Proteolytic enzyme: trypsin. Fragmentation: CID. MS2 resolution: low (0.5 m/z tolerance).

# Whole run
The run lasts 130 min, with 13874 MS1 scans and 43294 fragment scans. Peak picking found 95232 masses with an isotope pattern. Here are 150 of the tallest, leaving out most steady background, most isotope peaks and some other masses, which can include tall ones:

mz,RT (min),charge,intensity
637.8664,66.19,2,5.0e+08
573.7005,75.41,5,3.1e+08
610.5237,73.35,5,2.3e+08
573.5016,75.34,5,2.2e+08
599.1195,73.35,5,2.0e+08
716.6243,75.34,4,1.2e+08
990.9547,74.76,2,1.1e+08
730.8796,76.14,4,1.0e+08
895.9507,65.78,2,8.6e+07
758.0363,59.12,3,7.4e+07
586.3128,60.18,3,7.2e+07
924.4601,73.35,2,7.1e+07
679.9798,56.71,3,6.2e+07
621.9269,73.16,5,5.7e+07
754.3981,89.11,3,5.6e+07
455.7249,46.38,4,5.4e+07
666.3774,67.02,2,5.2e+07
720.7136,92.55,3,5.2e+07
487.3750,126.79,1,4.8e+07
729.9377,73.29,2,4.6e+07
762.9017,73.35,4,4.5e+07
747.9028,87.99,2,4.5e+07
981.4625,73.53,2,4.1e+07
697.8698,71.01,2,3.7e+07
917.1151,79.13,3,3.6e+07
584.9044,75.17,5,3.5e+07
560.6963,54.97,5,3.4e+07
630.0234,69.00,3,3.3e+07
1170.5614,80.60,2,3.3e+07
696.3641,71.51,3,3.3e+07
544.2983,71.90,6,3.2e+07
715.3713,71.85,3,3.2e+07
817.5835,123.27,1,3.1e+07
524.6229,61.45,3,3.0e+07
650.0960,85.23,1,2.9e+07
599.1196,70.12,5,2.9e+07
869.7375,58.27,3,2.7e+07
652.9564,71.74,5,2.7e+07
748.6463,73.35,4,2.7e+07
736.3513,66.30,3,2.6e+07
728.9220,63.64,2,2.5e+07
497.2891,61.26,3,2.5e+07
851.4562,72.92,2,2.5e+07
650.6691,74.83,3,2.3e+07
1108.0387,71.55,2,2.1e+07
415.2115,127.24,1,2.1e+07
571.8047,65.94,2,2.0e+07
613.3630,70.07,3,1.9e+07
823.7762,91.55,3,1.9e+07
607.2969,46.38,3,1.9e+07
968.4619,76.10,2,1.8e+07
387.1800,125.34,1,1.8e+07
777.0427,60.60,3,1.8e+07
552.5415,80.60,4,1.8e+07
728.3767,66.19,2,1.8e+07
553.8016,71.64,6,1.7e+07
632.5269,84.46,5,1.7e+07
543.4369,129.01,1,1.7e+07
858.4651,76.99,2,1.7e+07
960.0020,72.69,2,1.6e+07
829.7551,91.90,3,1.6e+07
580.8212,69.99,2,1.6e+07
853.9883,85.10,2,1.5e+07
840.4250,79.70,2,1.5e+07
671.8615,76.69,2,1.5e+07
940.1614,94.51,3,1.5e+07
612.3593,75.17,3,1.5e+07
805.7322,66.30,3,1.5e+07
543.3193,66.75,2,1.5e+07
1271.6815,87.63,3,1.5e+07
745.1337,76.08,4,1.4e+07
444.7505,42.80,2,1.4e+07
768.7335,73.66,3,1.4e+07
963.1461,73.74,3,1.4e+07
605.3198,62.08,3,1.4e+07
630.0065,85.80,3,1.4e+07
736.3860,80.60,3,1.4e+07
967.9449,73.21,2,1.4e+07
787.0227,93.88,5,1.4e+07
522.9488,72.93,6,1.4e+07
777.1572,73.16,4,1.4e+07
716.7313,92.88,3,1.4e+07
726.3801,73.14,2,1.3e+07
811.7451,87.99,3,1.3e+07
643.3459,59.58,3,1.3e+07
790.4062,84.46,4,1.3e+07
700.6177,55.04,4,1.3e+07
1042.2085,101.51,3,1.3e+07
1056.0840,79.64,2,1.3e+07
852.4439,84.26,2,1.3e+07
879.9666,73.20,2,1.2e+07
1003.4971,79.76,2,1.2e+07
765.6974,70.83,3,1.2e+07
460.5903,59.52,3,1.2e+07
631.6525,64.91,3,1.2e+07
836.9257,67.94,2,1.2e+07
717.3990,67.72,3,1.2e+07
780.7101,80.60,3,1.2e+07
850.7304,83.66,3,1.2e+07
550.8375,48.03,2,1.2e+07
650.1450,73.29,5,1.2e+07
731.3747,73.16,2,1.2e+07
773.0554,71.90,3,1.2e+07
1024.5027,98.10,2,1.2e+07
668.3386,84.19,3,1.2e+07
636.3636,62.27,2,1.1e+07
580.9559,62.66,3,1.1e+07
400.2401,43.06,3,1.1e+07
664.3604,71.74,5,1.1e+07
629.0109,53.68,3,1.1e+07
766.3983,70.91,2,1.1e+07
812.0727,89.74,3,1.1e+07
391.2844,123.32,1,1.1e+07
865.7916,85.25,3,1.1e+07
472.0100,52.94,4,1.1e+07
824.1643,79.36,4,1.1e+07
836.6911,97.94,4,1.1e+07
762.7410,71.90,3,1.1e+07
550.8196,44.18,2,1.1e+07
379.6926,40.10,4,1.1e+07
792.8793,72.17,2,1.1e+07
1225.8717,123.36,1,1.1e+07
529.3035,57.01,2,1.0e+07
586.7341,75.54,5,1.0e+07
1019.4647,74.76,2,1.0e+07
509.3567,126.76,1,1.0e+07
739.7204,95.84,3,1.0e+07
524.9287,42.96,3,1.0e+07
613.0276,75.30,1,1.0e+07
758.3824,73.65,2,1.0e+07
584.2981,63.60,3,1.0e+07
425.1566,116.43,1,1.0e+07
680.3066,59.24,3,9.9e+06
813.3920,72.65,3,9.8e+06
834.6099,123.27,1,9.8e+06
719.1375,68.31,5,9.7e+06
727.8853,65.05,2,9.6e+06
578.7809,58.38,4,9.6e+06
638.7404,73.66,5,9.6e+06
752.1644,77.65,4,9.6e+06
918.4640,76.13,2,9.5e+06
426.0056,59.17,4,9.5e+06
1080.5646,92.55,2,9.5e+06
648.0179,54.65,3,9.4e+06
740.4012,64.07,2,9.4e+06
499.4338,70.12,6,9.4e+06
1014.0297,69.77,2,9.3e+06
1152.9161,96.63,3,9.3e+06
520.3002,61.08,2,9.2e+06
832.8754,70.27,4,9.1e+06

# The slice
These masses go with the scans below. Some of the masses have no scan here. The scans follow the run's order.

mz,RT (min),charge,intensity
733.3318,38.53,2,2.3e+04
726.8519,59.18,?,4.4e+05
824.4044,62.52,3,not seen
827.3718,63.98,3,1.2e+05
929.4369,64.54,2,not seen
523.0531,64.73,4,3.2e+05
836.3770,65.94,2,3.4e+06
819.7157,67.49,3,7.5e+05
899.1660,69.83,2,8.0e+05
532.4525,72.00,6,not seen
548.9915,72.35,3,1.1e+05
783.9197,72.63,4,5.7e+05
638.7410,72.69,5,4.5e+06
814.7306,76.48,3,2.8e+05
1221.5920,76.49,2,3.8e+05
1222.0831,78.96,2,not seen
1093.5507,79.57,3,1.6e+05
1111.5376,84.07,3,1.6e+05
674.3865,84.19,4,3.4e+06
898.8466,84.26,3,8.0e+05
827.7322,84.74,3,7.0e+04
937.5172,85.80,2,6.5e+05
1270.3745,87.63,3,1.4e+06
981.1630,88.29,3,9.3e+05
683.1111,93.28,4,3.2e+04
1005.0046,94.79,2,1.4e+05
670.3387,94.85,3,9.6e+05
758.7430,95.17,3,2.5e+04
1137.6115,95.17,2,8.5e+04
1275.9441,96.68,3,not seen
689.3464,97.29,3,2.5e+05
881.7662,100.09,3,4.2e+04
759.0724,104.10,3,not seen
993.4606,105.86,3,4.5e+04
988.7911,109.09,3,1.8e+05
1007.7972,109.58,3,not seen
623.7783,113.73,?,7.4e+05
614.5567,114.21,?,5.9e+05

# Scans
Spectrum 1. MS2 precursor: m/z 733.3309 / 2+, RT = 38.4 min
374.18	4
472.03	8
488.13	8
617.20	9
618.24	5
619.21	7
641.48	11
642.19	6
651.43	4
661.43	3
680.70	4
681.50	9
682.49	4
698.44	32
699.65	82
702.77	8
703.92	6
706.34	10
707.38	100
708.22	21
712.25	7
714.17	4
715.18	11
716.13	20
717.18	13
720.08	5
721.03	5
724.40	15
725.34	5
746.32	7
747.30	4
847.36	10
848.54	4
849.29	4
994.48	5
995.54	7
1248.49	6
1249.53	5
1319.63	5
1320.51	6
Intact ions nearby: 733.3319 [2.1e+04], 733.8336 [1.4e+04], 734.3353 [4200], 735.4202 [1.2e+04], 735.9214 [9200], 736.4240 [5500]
Fragment annotation:
y3+ 374.18
y4+ 488.13
y5+ 617.20
y6+ 746.32
y7+ 847.36
y8+ 994.48
y11++ 641.48
b5+ 472.03
b6+ 619.21
b8+ 849.29
b11+ 1248.49
b12+ 1319.63
precursor-H2O++ 724.40
y5+ M+1 618.24
y6+ M+1 747.30
y7+ M+1 848.54
b11+ M+1 1249.53
Peptide candidates:
1. ALDGDFTEENRAQ 99%

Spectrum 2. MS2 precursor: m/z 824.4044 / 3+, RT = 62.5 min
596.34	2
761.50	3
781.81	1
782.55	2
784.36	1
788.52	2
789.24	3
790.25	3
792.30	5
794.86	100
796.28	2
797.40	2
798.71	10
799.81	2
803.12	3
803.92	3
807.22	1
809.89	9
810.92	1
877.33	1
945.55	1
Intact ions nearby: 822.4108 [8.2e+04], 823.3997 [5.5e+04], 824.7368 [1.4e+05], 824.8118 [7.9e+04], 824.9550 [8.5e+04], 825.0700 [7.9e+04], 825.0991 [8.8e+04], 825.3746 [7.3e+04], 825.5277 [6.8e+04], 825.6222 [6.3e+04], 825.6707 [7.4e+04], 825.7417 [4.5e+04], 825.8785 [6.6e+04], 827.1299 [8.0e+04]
Fragment annotation:
y6+ 796.28
y10++ 596.34
b15++ 803.12
Peptide candidates:
1. (+57.02)-LDDGHLNNSLGSPVQADVYFPR 25%
2. LDDGH(+57.02)LNNSLGSPVQADVYFPR 5%
The fragments leave the site open.

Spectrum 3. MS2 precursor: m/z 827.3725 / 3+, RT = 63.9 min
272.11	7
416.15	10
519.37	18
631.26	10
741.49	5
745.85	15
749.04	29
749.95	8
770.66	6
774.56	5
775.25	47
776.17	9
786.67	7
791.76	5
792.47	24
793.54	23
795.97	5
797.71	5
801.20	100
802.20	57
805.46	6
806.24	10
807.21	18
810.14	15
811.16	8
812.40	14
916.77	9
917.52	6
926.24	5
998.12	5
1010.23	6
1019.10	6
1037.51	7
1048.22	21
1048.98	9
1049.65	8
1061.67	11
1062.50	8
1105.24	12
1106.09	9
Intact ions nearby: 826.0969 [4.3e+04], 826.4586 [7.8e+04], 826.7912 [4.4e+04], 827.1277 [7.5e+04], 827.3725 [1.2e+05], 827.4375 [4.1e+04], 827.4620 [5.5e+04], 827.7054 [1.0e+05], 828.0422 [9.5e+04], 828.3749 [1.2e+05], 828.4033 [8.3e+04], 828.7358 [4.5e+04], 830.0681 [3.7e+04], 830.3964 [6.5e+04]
Fragment annotation:
y2+ 272.11
y4+ 416.15
y6+ 631.26
y14++ 797.71
y18++ 1019.10
b19++ 1061.67
b20++ 1105.24
Peptide candidates:
1. C(+57.02)LAVSPVC(+57.02)AWC(+57.02)SDETLSQGSPR 55%

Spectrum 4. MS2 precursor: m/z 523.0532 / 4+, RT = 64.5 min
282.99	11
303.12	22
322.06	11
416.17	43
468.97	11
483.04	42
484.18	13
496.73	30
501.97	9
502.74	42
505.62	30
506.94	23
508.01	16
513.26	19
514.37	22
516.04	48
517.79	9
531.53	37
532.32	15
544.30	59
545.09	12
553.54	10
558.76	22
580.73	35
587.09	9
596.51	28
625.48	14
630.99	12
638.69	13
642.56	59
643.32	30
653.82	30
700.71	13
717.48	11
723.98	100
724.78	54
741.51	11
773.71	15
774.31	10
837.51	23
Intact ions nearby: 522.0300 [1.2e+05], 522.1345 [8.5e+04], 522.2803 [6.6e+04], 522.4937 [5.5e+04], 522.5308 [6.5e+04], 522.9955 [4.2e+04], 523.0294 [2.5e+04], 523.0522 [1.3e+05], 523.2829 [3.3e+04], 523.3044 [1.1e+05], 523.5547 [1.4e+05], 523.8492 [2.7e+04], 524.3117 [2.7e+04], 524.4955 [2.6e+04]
Fragment annotation:
y2+ 303.12
y3+ 416.17
y4+ 544.30
b10++ 642.56
b11++ 723.98
b11+++ 483.04
b12++ 773.71
Peptide candidates:
1. RELIYRLPEIYVQLQR 90%

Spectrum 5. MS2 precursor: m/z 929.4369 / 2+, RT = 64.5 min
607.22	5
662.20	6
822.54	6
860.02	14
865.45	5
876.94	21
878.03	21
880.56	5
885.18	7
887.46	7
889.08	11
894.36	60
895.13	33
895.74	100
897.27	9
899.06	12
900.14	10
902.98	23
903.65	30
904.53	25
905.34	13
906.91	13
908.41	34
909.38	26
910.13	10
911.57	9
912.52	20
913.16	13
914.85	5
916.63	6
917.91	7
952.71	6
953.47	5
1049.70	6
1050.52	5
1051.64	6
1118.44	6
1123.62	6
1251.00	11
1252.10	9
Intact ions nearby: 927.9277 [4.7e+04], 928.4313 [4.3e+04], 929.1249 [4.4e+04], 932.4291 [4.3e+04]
Fragment annotation:
b5+ 662.20
Peptide candidates:
1. (+57.02)-VFQDDMQETTAQIFK 30%

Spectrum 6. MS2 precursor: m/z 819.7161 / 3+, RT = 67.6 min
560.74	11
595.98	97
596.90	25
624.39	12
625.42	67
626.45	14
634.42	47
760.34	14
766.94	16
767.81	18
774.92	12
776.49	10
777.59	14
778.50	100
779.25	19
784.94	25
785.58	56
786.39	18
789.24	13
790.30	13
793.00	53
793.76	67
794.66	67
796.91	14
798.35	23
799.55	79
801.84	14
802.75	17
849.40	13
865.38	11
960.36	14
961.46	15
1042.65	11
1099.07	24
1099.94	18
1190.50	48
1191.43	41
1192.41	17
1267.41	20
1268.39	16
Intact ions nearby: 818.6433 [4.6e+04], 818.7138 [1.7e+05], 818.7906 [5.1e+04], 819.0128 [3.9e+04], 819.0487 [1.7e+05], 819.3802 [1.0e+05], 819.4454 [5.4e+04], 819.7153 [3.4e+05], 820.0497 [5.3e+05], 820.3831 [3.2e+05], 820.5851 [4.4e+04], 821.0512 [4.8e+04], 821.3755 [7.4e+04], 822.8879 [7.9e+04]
Fragment annotation:
y7+ 760.34
y11+ 1190.50
y11++ 595.98
y15++ 796.91
b7+ 865.38
b11+ 1267.41
b11++ 634.42
b15++ 849.40
b18++ 1042.65
b19++ 1099.07
y9-NH3+ 961.46
b11-H2O++ 625.42
b14-H2O++ 766.94
y11+ M+1 1191.43
b11+ M+1 1268.39
Peptide candidates:
1. (+57.02)-SQHVQVEEGSEPDAFWEALGGK 20%
2. SQH(+57.02)VQVEEGSEPDAFWEALGGK 15%
3. SQHVQVE(+57.02)EGSEPDAFWEALGGK 5%
The fragments leave the site open.

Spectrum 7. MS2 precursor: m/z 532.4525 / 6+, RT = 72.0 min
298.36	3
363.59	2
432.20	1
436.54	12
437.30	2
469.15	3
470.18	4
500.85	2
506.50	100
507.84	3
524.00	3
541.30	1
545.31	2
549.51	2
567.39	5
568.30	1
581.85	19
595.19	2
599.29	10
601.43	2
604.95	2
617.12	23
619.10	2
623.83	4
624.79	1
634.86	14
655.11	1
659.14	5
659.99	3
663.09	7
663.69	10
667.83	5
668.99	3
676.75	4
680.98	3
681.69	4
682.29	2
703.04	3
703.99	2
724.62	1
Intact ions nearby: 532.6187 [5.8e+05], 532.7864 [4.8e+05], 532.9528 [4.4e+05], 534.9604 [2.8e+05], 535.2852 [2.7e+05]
Fragment annotation:
y16+++ 581.85
b5+ 470.18
Peptide candidates:
1. VADALANAAGHLDDLPGALSALSDLH(+57.02)AHKLR 15%
2. VADALANAAGHLDDLPGALSALSDLHAH(+57.02)KLR 15%
The fragments leave the site open.

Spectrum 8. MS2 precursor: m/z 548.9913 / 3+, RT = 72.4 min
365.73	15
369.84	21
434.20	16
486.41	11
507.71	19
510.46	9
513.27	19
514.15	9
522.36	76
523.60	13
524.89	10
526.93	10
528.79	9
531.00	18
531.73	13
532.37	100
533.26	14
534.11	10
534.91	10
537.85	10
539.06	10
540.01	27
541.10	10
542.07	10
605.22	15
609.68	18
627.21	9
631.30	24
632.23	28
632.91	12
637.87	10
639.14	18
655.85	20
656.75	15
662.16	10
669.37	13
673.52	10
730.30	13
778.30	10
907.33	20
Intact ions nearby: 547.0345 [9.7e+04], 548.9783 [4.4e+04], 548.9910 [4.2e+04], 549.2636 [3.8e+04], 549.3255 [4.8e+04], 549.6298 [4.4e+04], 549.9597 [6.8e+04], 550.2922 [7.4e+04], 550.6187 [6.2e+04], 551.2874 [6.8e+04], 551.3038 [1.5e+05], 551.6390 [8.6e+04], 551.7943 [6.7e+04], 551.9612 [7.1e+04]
Fragment annotation: no assignments
Peptide candidates: not identified

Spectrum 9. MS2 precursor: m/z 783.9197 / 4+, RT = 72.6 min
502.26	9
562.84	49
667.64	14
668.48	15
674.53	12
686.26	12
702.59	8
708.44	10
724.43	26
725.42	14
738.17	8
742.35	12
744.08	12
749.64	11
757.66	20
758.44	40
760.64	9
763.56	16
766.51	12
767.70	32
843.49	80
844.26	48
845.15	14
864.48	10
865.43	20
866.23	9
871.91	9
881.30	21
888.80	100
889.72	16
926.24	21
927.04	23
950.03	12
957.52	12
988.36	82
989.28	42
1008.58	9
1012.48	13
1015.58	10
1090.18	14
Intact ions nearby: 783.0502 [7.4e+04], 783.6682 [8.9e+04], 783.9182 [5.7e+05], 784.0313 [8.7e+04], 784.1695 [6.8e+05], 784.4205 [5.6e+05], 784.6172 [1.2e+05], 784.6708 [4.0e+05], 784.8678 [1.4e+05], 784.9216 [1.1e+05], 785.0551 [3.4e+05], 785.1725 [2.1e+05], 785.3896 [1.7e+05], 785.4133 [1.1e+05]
Fragment annotation:
y12++ 674.53
y14++ 766.51
y16++ 843.49
y16+++ 562.84
y18++ 957.52
y21+++ 760.64
y26+++ 888.80
y28+++ 950.03
y29+++ 988.36
b15++ 724.43
b8-H2O+ 708.44
Peptide candidates:
1. VADALANAAGHLDDLPGALSALSDLHAHKLR 90%

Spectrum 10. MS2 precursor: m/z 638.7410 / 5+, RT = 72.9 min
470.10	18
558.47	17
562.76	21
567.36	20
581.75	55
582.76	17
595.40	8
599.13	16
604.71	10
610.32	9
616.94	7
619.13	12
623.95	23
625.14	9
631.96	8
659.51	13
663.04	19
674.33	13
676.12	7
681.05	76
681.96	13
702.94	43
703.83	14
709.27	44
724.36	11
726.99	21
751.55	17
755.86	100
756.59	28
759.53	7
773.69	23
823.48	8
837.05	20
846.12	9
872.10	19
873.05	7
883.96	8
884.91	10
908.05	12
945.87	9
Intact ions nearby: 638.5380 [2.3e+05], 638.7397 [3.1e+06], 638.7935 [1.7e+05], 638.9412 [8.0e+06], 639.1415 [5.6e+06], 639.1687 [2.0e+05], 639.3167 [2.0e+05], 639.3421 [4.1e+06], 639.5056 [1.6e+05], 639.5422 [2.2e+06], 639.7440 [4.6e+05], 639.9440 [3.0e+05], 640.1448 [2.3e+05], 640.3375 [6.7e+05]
Fragment annotation:
y4+ 610.32
y9++ 567.36
y10++ 623.95
y12++ 702.94
y13++ 759.53
y15++ 823.48
y16++ 872.10
y16+++ 581.75
b5+ 470.10
b15++ 724.36
b18++ 837.05
b8-NH3+ 709.27
Peptide candidates:
1. VADALANAAGHLDDLPGALSALSDLHAH(+57.02)KLR 20%
2. VADALANAAGHLDDLPGALSALSDLH(+57.02)AHKLR 10%
3. VADALANAAGHLDDLPGALSALSDLHAHK(+57.02)LR 5%
The fragments leave the site open.

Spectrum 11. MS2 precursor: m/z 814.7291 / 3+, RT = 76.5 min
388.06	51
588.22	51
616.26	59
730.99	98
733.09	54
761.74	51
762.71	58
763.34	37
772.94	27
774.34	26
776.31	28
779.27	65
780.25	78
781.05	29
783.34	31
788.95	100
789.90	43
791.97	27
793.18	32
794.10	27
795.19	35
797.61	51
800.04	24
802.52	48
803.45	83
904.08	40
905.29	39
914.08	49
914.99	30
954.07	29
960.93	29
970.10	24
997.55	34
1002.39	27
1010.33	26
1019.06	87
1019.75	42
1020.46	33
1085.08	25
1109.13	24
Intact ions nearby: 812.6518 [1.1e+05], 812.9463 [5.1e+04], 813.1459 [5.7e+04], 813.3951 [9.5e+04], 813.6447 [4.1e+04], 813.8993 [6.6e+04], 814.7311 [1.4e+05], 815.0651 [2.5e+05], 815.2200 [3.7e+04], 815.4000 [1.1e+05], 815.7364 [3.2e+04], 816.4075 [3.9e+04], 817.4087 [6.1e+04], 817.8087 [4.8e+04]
Fragment annotation:
y3+ 388.06
y5+ 588.22
y6+ 774.34
y9+ 1002.39
y16++ 914.08
y18++ 1019.75
b5+ 616.26
b6+ 779.27
b18-H2O++ 1019.06
Peptide candidates:
1. QQFLVYC(+57.02)EIDGSGNGWTVLQK 90%

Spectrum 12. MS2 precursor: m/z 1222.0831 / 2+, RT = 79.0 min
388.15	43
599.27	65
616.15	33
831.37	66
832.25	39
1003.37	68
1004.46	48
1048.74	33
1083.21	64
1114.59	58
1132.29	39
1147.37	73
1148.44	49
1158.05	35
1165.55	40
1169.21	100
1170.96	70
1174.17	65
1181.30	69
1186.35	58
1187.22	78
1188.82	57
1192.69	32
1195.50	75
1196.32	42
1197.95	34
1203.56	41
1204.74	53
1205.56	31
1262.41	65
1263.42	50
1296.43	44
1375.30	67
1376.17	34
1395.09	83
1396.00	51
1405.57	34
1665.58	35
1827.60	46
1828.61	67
Fragment annotation:
y3+ 388.15
y7+ 831.37
y9+ 1003.37
y11+ 1147.37
y12+ 1262.41
y16+ 1827.60
y20++ 1158.05
b5+ 616.15
b9+ 1181.30
b10+ 1296.43
y7+ M+1 832.25
y9+ M+1 1004.46
y11+ M+1 1148.44
y12+ M+1 1263.42
Peptide candidates:
1. QQFLVYC(+57.02)EIDGSGN(+0.98)GWTVLQK 80%

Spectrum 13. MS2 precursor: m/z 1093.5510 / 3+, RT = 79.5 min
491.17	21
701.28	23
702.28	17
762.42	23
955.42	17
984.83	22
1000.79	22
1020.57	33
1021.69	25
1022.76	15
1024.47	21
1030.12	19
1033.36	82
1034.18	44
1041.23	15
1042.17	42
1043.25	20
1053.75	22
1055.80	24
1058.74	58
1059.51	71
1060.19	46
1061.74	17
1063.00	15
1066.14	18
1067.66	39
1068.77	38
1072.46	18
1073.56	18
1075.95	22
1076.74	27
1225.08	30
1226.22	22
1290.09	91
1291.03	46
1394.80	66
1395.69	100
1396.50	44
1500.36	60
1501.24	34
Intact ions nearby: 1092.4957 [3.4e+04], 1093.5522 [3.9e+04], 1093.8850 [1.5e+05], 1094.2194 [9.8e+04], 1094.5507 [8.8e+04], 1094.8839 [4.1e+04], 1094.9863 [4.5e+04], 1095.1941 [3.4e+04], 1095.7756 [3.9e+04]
Fragment annotation:
y4+ 491.17
y6+ 701.28
b9+ 1053.75
b15++ 762.42
b19++ 1020.57
b23++ 1225.08
b24++ 1290.09
b26++ 1394.80
b20-H2O++ 1060.19
Peptide candidates:
1. VLALYNQHNPGASASPC(+57.02)C(+57.02)VPQALEPLPIVY 60%

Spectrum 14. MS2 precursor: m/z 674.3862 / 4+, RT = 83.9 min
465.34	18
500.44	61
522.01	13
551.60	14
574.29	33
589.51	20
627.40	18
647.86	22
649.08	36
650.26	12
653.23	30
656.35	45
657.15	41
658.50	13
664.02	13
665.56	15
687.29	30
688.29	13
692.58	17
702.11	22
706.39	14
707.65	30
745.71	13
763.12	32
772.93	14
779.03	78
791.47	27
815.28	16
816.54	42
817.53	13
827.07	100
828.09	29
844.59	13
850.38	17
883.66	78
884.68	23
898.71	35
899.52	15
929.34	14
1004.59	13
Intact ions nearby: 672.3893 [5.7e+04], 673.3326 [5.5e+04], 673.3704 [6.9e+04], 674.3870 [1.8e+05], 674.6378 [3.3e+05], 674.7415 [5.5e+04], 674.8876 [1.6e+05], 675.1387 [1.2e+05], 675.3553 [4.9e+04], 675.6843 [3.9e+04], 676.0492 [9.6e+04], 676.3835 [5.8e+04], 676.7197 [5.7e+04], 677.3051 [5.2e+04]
Fragment annotation:
y5+ 574.29
y6+ 687.29
y7+ 815.28
y8+ 929.34
b12++ 706.39
b13++ 763.12
b14++ 791.47
b15++ 827.07
b16++ 883.66
b16+++ 589.51
b17+++ 627.40
b18++ 1004.59
b19+++ 707.65
b21+++ 779.03
b22+++ 816.54
y8++ or b12-H2O+++ 465.34
y6+ M+1 688.29
Peptide candidates:
1. EATVTRRELQNLIGAINQLNVLTK 99%

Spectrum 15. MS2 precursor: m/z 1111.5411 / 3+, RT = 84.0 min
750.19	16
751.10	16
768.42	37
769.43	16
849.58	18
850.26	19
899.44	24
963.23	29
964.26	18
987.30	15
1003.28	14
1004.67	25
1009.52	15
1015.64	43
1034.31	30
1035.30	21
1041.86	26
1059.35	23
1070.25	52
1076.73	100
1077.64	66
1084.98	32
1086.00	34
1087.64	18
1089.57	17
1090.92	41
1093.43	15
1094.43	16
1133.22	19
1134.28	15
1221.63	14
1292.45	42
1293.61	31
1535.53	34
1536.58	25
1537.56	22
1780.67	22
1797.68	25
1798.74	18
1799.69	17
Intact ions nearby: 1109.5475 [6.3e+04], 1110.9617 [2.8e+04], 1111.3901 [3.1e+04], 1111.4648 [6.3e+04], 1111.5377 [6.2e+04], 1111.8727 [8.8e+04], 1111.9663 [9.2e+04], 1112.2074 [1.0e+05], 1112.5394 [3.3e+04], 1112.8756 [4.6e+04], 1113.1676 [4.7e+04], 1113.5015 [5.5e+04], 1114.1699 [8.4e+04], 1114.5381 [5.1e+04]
Fragment annotation:
y7+ 750.19
y9+ 963.23
y10+ 1034.31
y11+ 1133.22
y15+ 1535.53
y15++ 768.42
b16++ 850.26
b17+ 1797.68
b17++ 899.44
b25++ 1292.45
b10-NH3+ 1093.43
b17-NH3+ 1780.67
y9+ M+1 964.26
y10+ M+1 1035.30
y11+ M+1 1134.28
y15+ M+1 1536.58
b17+ M+1 1798.74
Peptide candidates:
1. VTYTTPFQATTSSLEAVPFASVANVAC(+57.02)GDEAK 60%

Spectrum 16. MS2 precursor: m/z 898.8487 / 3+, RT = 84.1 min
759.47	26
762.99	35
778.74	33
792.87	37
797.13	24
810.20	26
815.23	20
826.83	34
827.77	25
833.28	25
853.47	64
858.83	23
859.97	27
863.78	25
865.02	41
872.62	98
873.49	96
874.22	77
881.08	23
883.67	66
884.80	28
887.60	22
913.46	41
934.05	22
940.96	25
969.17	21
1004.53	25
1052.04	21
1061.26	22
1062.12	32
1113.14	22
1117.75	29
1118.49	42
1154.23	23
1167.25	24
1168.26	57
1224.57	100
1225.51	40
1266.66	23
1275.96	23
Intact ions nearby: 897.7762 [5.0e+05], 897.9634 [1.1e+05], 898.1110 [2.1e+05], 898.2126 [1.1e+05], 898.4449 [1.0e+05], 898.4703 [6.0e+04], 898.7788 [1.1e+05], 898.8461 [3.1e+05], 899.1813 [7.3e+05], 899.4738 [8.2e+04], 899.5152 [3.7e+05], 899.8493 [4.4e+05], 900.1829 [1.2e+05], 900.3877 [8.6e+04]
Same neutral mass as scan 14, in a different charge state and at about the same time. Recurring here: that scan's b13++, b15++, b16++ and b18++.
Fragment annotation:
b13++ 762.99
b15++ 826.83
b16++ 883.67
b18++ 1004.53
b19++ 1061.26
b20++ 1118.49
b22++ 1224.57
y17++ or b17++ 940.96
Peptide candidates:
1. EATVTRRELQNLIGAINQLNVLTK 90%

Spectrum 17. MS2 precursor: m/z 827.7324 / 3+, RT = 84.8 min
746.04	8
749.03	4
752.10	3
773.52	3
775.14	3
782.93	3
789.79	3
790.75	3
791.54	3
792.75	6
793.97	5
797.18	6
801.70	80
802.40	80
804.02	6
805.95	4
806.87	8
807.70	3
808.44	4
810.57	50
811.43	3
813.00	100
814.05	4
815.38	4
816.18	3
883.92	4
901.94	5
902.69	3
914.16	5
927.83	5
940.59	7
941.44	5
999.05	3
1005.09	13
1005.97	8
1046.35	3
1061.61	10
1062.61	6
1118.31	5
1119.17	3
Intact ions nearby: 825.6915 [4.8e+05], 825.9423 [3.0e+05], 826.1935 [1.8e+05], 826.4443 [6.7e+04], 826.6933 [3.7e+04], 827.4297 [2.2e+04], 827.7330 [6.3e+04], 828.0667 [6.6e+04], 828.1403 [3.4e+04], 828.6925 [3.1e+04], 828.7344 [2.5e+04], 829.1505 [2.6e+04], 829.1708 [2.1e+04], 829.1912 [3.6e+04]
Fragment annotation:
y16++ 1005.09
y17++ 1061.61
y13-H2O++ 810.57
b14-H2O++ or b14-NH3++ 806.87
Peptide candidates:
1. DMLLELEEQLAESQRQYEEK 90%

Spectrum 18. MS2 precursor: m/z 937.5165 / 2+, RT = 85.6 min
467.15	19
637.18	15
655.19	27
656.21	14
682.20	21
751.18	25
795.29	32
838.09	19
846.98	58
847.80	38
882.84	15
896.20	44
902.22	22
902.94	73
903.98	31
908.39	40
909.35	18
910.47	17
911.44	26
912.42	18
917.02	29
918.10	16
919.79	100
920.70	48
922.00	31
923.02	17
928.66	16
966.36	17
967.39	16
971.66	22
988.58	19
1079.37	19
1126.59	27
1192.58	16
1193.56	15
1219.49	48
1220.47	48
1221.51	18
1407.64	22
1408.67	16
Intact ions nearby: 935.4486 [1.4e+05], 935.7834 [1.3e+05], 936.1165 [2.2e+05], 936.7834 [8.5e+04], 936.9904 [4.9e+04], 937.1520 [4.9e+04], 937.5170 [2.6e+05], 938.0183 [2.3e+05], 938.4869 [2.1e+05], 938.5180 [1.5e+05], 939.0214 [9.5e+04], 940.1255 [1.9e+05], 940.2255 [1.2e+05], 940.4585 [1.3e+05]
Fragment annotation:
y6+ 682.20
y7+ 795.29
y8+ 908.39
y11+ 1219.49
y13+ 1407.64
b5+ 467.15
b7+ 655.19
b10+ 966.36
b11+ 1079.37
b12+ 1192.58
b7-H2O+ 637.18
precursor-H2O++ 928.66
b7+ M+1 656.21
y8+ M+1 909.35
y13+ M+1 1408.67
Peptide candidates:
1. GPQALSTPTLLLTGTQLY 85%

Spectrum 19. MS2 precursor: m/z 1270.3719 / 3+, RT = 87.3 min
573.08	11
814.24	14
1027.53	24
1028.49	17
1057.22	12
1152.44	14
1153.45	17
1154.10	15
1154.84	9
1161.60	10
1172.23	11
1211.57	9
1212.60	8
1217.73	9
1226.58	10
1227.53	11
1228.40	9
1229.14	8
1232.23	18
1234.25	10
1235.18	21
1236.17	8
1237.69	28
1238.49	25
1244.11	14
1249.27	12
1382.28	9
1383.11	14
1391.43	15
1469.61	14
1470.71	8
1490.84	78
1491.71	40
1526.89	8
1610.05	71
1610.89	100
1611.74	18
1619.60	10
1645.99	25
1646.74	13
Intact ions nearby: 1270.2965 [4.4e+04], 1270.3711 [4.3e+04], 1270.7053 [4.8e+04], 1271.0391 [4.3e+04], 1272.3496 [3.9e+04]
Fragment annotation:
y10+ 1027.53
y12+ 1227.53
y14+ 1469.61
y22++ 1154.10
y28++ 1490.84
y31++ 1610.89
y32++ 1645.99
y36+++ 1232.23
b24++ 1235.18
b27++ 1391.43
b6-NH3+ 573.08
b23-H2O++ 1161.60
b27-NH3++ or b27-H2O++ 1383.11
y10+ M+1 1028.49
y12+ M+1 1228.40
y14+ M+1 1470.71
Peptide candidates:
1. NSFGLAPAAPLQVHVPLSPN(+0.98)QTVEISLPLNTVGSVLK 20%
2. NSFGLAPAAPLQVHVPLSPNQ(+0.98)TVEISLPLNTVGSVLK 10%
3. NSFGLAPAAPLQVHVPLSPNQTVEISLPLN(+0.98)TVGSVLK 10%
4. NSFGLAPAAPLQVHVPLSPNQTVEISLPLNTVGSVLK via the M+1 peak 10%

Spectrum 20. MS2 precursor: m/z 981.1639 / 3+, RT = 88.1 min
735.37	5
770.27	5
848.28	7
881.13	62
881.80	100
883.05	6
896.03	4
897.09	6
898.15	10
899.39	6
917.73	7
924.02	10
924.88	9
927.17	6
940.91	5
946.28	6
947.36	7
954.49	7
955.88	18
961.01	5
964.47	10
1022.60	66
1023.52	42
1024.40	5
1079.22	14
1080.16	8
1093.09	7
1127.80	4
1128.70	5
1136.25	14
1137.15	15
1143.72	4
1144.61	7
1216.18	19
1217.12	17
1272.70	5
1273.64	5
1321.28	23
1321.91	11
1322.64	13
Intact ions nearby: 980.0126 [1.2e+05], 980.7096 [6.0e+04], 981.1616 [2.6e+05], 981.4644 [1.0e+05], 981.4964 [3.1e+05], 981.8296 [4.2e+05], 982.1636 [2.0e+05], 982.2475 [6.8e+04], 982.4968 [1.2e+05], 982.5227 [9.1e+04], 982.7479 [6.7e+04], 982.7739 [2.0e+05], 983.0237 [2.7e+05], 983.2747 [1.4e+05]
Fragment annotation:
y17++ 1022.60
y18++ 1079.22
y19++ 1136.25
y20++ 1216.18
y21++ 1272.70
y22++ 1321.28
y22+++ 881.13
y23+++ 924.02
Peptide candidates:
1. GDQPLC(+57.02)NIPIENILAVERLEEESFR 90%

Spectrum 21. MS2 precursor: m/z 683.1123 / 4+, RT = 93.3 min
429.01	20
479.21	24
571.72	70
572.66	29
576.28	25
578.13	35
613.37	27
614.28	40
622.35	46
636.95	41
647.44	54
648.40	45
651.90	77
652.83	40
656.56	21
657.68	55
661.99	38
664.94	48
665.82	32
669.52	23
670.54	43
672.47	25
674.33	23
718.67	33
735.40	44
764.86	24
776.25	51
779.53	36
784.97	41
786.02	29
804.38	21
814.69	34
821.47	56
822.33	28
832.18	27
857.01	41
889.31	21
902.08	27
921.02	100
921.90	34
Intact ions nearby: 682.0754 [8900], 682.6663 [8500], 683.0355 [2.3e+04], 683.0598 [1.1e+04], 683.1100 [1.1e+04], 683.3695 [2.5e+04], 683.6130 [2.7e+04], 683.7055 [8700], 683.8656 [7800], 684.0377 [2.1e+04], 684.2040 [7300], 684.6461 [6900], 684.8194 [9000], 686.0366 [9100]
Fragment annotation:
y6+ 576.28
y7+ 647.44
y8+ 776.25
y9+ 889.31
b13++ 764.86
b14++ 821.47
b15++ 857.01
b16++ 921.02
b22+++ 814.69
y13-H2O++ 656.56
Peptide candidates:
1. (+57.02)-KSLEGDLEDLKDQIAQLEASLSAAK 35%

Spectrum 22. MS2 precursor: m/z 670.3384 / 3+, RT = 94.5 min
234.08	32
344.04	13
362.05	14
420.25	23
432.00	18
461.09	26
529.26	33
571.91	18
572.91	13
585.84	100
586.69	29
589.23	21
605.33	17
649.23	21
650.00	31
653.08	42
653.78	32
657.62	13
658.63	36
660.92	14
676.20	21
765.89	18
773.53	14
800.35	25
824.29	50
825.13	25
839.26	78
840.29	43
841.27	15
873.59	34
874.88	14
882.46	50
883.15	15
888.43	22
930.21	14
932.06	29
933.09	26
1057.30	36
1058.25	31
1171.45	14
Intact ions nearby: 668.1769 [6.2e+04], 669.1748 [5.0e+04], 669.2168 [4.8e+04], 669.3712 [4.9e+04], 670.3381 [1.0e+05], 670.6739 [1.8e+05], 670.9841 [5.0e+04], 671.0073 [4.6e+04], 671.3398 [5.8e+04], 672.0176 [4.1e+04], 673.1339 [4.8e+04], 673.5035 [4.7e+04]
Fragment annotation:
y2+ 234.08
y3+ 362.05
y4+ 461.09
y5+ 589.23
y6+ 676.20
y7+ 839.26
y7++ 420.25
y10++ 605.33
y15++ 882.46
b7+ 800.35
b9+ 1057.30
b9++ 529.26
b10++ 585.84
b14++ 824.29
b15++ 888.43
b16++ 932.06
b13-H2O++ 765.89
y3-H2O+ or b6++ 344.04
y7+ M+1 840.29
Peptide candidates:
1. NMAEQIIQEIYSQVQSK 99%

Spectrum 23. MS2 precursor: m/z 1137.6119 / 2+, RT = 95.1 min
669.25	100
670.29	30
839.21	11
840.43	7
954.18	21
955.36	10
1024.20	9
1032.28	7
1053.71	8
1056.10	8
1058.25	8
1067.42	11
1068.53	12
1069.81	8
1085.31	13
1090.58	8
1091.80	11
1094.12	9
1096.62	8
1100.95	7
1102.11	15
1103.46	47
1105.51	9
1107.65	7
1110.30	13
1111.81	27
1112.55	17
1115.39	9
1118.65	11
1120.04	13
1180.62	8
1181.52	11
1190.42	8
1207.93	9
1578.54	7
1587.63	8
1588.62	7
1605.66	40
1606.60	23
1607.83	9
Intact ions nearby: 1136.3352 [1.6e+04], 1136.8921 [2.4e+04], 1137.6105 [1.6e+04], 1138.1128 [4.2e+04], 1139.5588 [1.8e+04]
Fragment annotation:
y6+ 669.25
y8+ 839.21
y9+ 954.18
y10+ 1067.42
y11+ 1180.62
b10+ 1094.12
b15+ 1605.66
b11-NH3+ 1190.42
b15-H2O+ 1587.63
y6+ M+1 670.29
y9+ M+1 955.36
b15+ M+1 1606.60
Peptide candidates:
1. NGSLFEADFILLDGIPANVIR 90%

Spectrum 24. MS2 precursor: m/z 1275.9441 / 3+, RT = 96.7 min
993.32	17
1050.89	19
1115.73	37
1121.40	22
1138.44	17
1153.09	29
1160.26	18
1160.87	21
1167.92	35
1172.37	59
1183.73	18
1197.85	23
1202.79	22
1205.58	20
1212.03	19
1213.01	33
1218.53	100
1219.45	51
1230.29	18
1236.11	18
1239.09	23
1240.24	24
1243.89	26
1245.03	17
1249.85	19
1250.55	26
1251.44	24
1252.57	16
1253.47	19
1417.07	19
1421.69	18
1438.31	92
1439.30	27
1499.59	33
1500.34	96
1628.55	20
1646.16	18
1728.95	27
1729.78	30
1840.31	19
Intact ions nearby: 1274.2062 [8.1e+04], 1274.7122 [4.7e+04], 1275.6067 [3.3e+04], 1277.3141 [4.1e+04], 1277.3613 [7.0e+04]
Fragment annotation:
y8+ 993.32
y9+ 1121.40
y10+ 1250.55
y31+++ 1218.53
b20++ 1138.44
b32++ 1840.31
y23++ or b25++ 1417.07
y10+ M+1 1251.44
Peptide candidates:
1. ATPPQIVNGNHYC(+57.02)GDYELFVEAVEQDTLQEFLK via the M+1 peak 35%

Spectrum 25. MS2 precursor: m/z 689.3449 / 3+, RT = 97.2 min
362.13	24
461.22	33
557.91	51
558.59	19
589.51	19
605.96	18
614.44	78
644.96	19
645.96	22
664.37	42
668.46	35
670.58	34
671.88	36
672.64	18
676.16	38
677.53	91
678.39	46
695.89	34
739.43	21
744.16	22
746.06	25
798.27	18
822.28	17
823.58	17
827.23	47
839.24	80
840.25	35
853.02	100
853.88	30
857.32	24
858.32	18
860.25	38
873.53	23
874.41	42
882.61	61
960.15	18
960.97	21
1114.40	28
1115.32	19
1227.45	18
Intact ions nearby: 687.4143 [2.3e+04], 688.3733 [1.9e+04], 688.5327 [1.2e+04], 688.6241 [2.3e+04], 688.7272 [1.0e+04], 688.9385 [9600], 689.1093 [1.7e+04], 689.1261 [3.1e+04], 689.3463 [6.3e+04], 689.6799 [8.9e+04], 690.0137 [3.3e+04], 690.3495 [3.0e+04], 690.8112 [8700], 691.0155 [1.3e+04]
Fragment annotation:
y3+ 362.13
y4+ 461.22
y6+ 676.16
y7+ 839.24
y15++ 882.61
b6+ 744.16
b7+ 857.32
b9+ 1114.40
b9++ 557.91
b10+ 1227.45
b10++ 614.44
b11++ 695.89
b12++ 739.43
b14++ 853.02
y7-NH3+ 822.28
y15-H2O++ 873.53
y7+ M+1 840.25
b9+ M+1 1115.32
Peptide candidates:
1. (+57.02)-NMAEQIIQEIYSQVQSK 50%
2. NM(+57.02)AEQIIQEIYSQVQSK 15%
The fragments leave the site open.

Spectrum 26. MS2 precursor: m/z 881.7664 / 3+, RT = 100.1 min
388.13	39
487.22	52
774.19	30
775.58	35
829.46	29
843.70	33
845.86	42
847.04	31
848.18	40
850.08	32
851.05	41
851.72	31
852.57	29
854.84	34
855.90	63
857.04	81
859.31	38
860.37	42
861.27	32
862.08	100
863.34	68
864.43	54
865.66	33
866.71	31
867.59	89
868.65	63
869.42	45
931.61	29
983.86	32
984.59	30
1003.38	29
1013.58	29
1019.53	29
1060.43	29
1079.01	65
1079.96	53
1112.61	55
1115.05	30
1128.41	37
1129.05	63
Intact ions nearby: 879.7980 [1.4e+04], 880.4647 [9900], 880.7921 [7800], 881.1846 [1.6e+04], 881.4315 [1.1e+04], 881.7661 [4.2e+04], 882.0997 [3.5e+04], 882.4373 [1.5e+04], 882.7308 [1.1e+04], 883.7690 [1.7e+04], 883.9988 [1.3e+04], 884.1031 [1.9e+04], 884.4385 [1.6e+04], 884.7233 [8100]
Fragment annotation:
y3+ 388.13
y4+ 487.22
y7+ 774.19
b9+ 1003.38
b20++ 1079.01
b21++ 1128.41
y9-H2O+ 984.59
Peptide candidates:
1. (+57.02)-ASDSPIDLFYGDFVGDISEAVIQK 35%

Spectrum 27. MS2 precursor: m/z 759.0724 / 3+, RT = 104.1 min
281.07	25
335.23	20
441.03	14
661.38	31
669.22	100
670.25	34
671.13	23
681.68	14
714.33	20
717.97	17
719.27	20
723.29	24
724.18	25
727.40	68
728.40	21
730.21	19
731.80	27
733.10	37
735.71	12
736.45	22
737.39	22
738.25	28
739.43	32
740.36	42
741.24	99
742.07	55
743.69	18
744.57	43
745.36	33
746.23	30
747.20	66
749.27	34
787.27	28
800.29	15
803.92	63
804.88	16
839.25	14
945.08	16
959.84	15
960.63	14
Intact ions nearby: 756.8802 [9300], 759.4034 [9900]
Fragment annotation: no assignments
Peptide candidates: no confident match

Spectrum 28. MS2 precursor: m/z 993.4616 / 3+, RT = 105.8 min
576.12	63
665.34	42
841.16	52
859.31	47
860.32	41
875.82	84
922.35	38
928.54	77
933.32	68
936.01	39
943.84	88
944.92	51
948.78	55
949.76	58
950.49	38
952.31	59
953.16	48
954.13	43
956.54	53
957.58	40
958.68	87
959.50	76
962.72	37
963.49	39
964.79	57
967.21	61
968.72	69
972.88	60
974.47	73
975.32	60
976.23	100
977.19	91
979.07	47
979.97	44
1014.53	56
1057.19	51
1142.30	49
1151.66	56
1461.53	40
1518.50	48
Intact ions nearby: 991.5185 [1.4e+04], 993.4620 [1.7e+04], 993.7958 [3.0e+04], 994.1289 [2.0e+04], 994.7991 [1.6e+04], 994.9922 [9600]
Fragment annotation: no assignments
Peptide candidates: none found

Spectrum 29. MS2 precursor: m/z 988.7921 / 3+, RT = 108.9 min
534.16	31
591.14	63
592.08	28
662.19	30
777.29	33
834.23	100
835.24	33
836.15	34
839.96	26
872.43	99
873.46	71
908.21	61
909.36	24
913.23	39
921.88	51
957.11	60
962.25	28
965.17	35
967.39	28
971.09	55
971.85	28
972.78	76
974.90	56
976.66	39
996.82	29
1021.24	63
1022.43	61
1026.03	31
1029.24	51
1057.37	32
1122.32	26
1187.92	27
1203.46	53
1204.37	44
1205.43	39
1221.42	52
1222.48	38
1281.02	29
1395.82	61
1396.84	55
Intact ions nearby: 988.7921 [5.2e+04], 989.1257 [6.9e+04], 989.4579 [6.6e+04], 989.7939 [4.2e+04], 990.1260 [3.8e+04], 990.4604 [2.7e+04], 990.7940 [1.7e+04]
Fragment annotation:
y4+ 534.16
y5+ 591.14
y6+ 662.19
y7+ 777.29
y8+ 834.23
y9+ 965.17
y16++ 872.43
y17++ 921.88
y18++ 972.78
y19++ 1029.24
b8+ 908.21
b9+ 1021.24
b11+ 1221.42
b15++ 839.96
b16++ 913.23
b17++ 957.11
b22++ 1187.92
b24++ 1281.02
b26++ 1395.82
b11-H2O+ 1203.46
b10+ or y11-NH3+ 1122.32
y5+ M+1 592.08
y8+ M+1 835.24
b8+ M+1 909.36
b11-H2O+ M+1 1204.37
b11+ M+1 1222.48
Peptide candidates:
1. YDQATDTILTVTENIFSSMGDAGEMVR 90%

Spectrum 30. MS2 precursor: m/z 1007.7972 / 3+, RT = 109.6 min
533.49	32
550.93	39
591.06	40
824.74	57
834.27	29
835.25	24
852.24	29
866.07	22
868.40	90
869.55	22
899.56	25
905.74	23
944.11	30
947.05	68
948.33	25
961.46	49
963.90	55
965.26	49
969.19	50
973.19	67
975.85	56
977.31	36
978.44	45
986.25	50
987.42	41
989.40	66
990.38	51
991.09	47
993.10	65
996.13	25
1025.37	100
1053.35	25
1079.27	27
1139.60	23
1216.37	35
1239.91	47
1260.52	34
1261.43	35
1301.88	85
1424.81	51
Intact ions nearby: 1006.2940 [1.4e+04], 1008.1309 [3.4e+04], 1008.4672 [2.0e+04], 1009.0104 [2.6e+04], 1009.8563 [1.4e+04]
Fragment annotation:
y5+ 591.06
y8+ 834.27
y11+ 1139.60
b7+ 852.24
b15++ 868.40
b22++ 1216.37
b11-H2O+ 1260.52
b8-NH3+ or y9-NH3+ 948.33
y9+ or b8+ 965.26
Peptide candidates:
1. (+57.02)-YDQATDTILTVTENIFSSMGDAGEMVR 35%

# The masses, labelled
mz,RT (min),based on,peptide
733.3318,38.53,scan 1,ALDGDFTEENRAQ
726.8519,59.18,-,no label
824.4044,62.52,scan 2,(+57.02)-LDDGHLNNSLGSPVQADVYFPR (only a guess)
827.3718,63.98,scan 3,C(+57.02)LAVSPVC(+57.02)AWC(+57.02)SDETLSQGSPR (uncertain)
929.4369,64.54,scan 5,(+57.02)-VFQDDMQETTAQIFK (only a guess)
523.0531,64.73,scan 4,RELIYRLPEIYVQLQR
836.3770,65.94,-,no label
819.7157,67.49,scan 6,(+57.02)-SQHVQVEEGSEPDAFWEALGGK (only a guess)
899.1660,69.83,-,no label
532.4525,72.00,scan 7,VADALANAAGHLDDLPGALSALSDLH(+57.02)AHKLR (only a guess)
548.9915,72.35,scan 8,no label
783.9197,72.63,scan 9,VADALANAAGHLDDLPGALSALSDLHAHKLR
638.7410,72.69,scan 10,VADALANAAGHLDDLPGALSALSDLHAH(+57.02)KLR (only a guess)
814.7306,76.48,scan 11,QQFLVYC(+57.02)EIDGSGNGWTVLQK
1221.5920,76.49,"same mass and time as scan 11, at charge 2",QQFLVYC(+57.02)EIDGSGNGWTVLQK
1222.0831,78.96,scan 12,QQFLVYC(+57.02)EIDGSGN(+0.98)GWTVLQK (uncertain)
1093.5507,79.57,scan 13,VLALYNQHNPGASASPC(+57.02)C(+57.02)VPQALEPLPIVY (uncertain)
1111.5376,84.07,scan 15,VTYTTPFQATTSSLEAVPFASVANVAC(+57.02)GDEAK (uncertain)
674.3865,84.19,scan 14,EATVTRRELQNLIGAINQLNVLTK
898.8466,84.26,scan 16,EATVTRRELQNLIGAINQLNVLTK
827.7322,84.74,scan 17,DMLLELEEQLAESQRQYEEK
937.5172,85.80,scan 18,GPQALSTPTLLLTGTQLY
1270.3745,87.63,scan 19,NSFGLAPAAPLQVHVPLSPN(+0.98)QTVEISLPLNTVGSVLK (only a guess)
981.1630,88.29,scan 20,GDQPLC(+57.02)NIPIENILAVERLEEESFR
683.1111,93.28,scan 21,(+57.02)-KSLEGDLEDLKDQIAQLEASLSAAK (only a guess)
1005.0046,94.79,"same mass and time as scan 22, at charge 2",NMAEQIIQEIYSQVQSK
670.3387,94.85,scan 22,NMAEQIIQEIYSQVQSK
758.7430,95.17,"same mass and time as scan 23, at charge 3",NGSLFEADFILLDGIPANVIR
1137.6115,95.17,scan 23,NGSLFEADFILLDGIPANVIR
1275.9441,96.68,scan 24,ATPPQIVNGNHYC(+57.02)GDYELFVEAVEQDTLQEFLK via the M+1 peak (only a guess)
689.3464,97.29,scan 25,(+57.02)-NMAEQIIQEIYSQVQSK (only a guess)
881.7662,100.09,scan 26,(+57.02)-ASDSPIDLFYGDFVGDISEAVIQK (only a guess)
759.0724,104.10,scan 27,no label
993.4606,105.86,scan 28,no label
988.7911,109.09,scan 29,YDQATDTILTVTENIFSSMGDAGEMVR
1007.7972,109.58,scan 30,(+57.02)-YDQATDTILTVTENIFSSMGDAGEMVR (only a guess)
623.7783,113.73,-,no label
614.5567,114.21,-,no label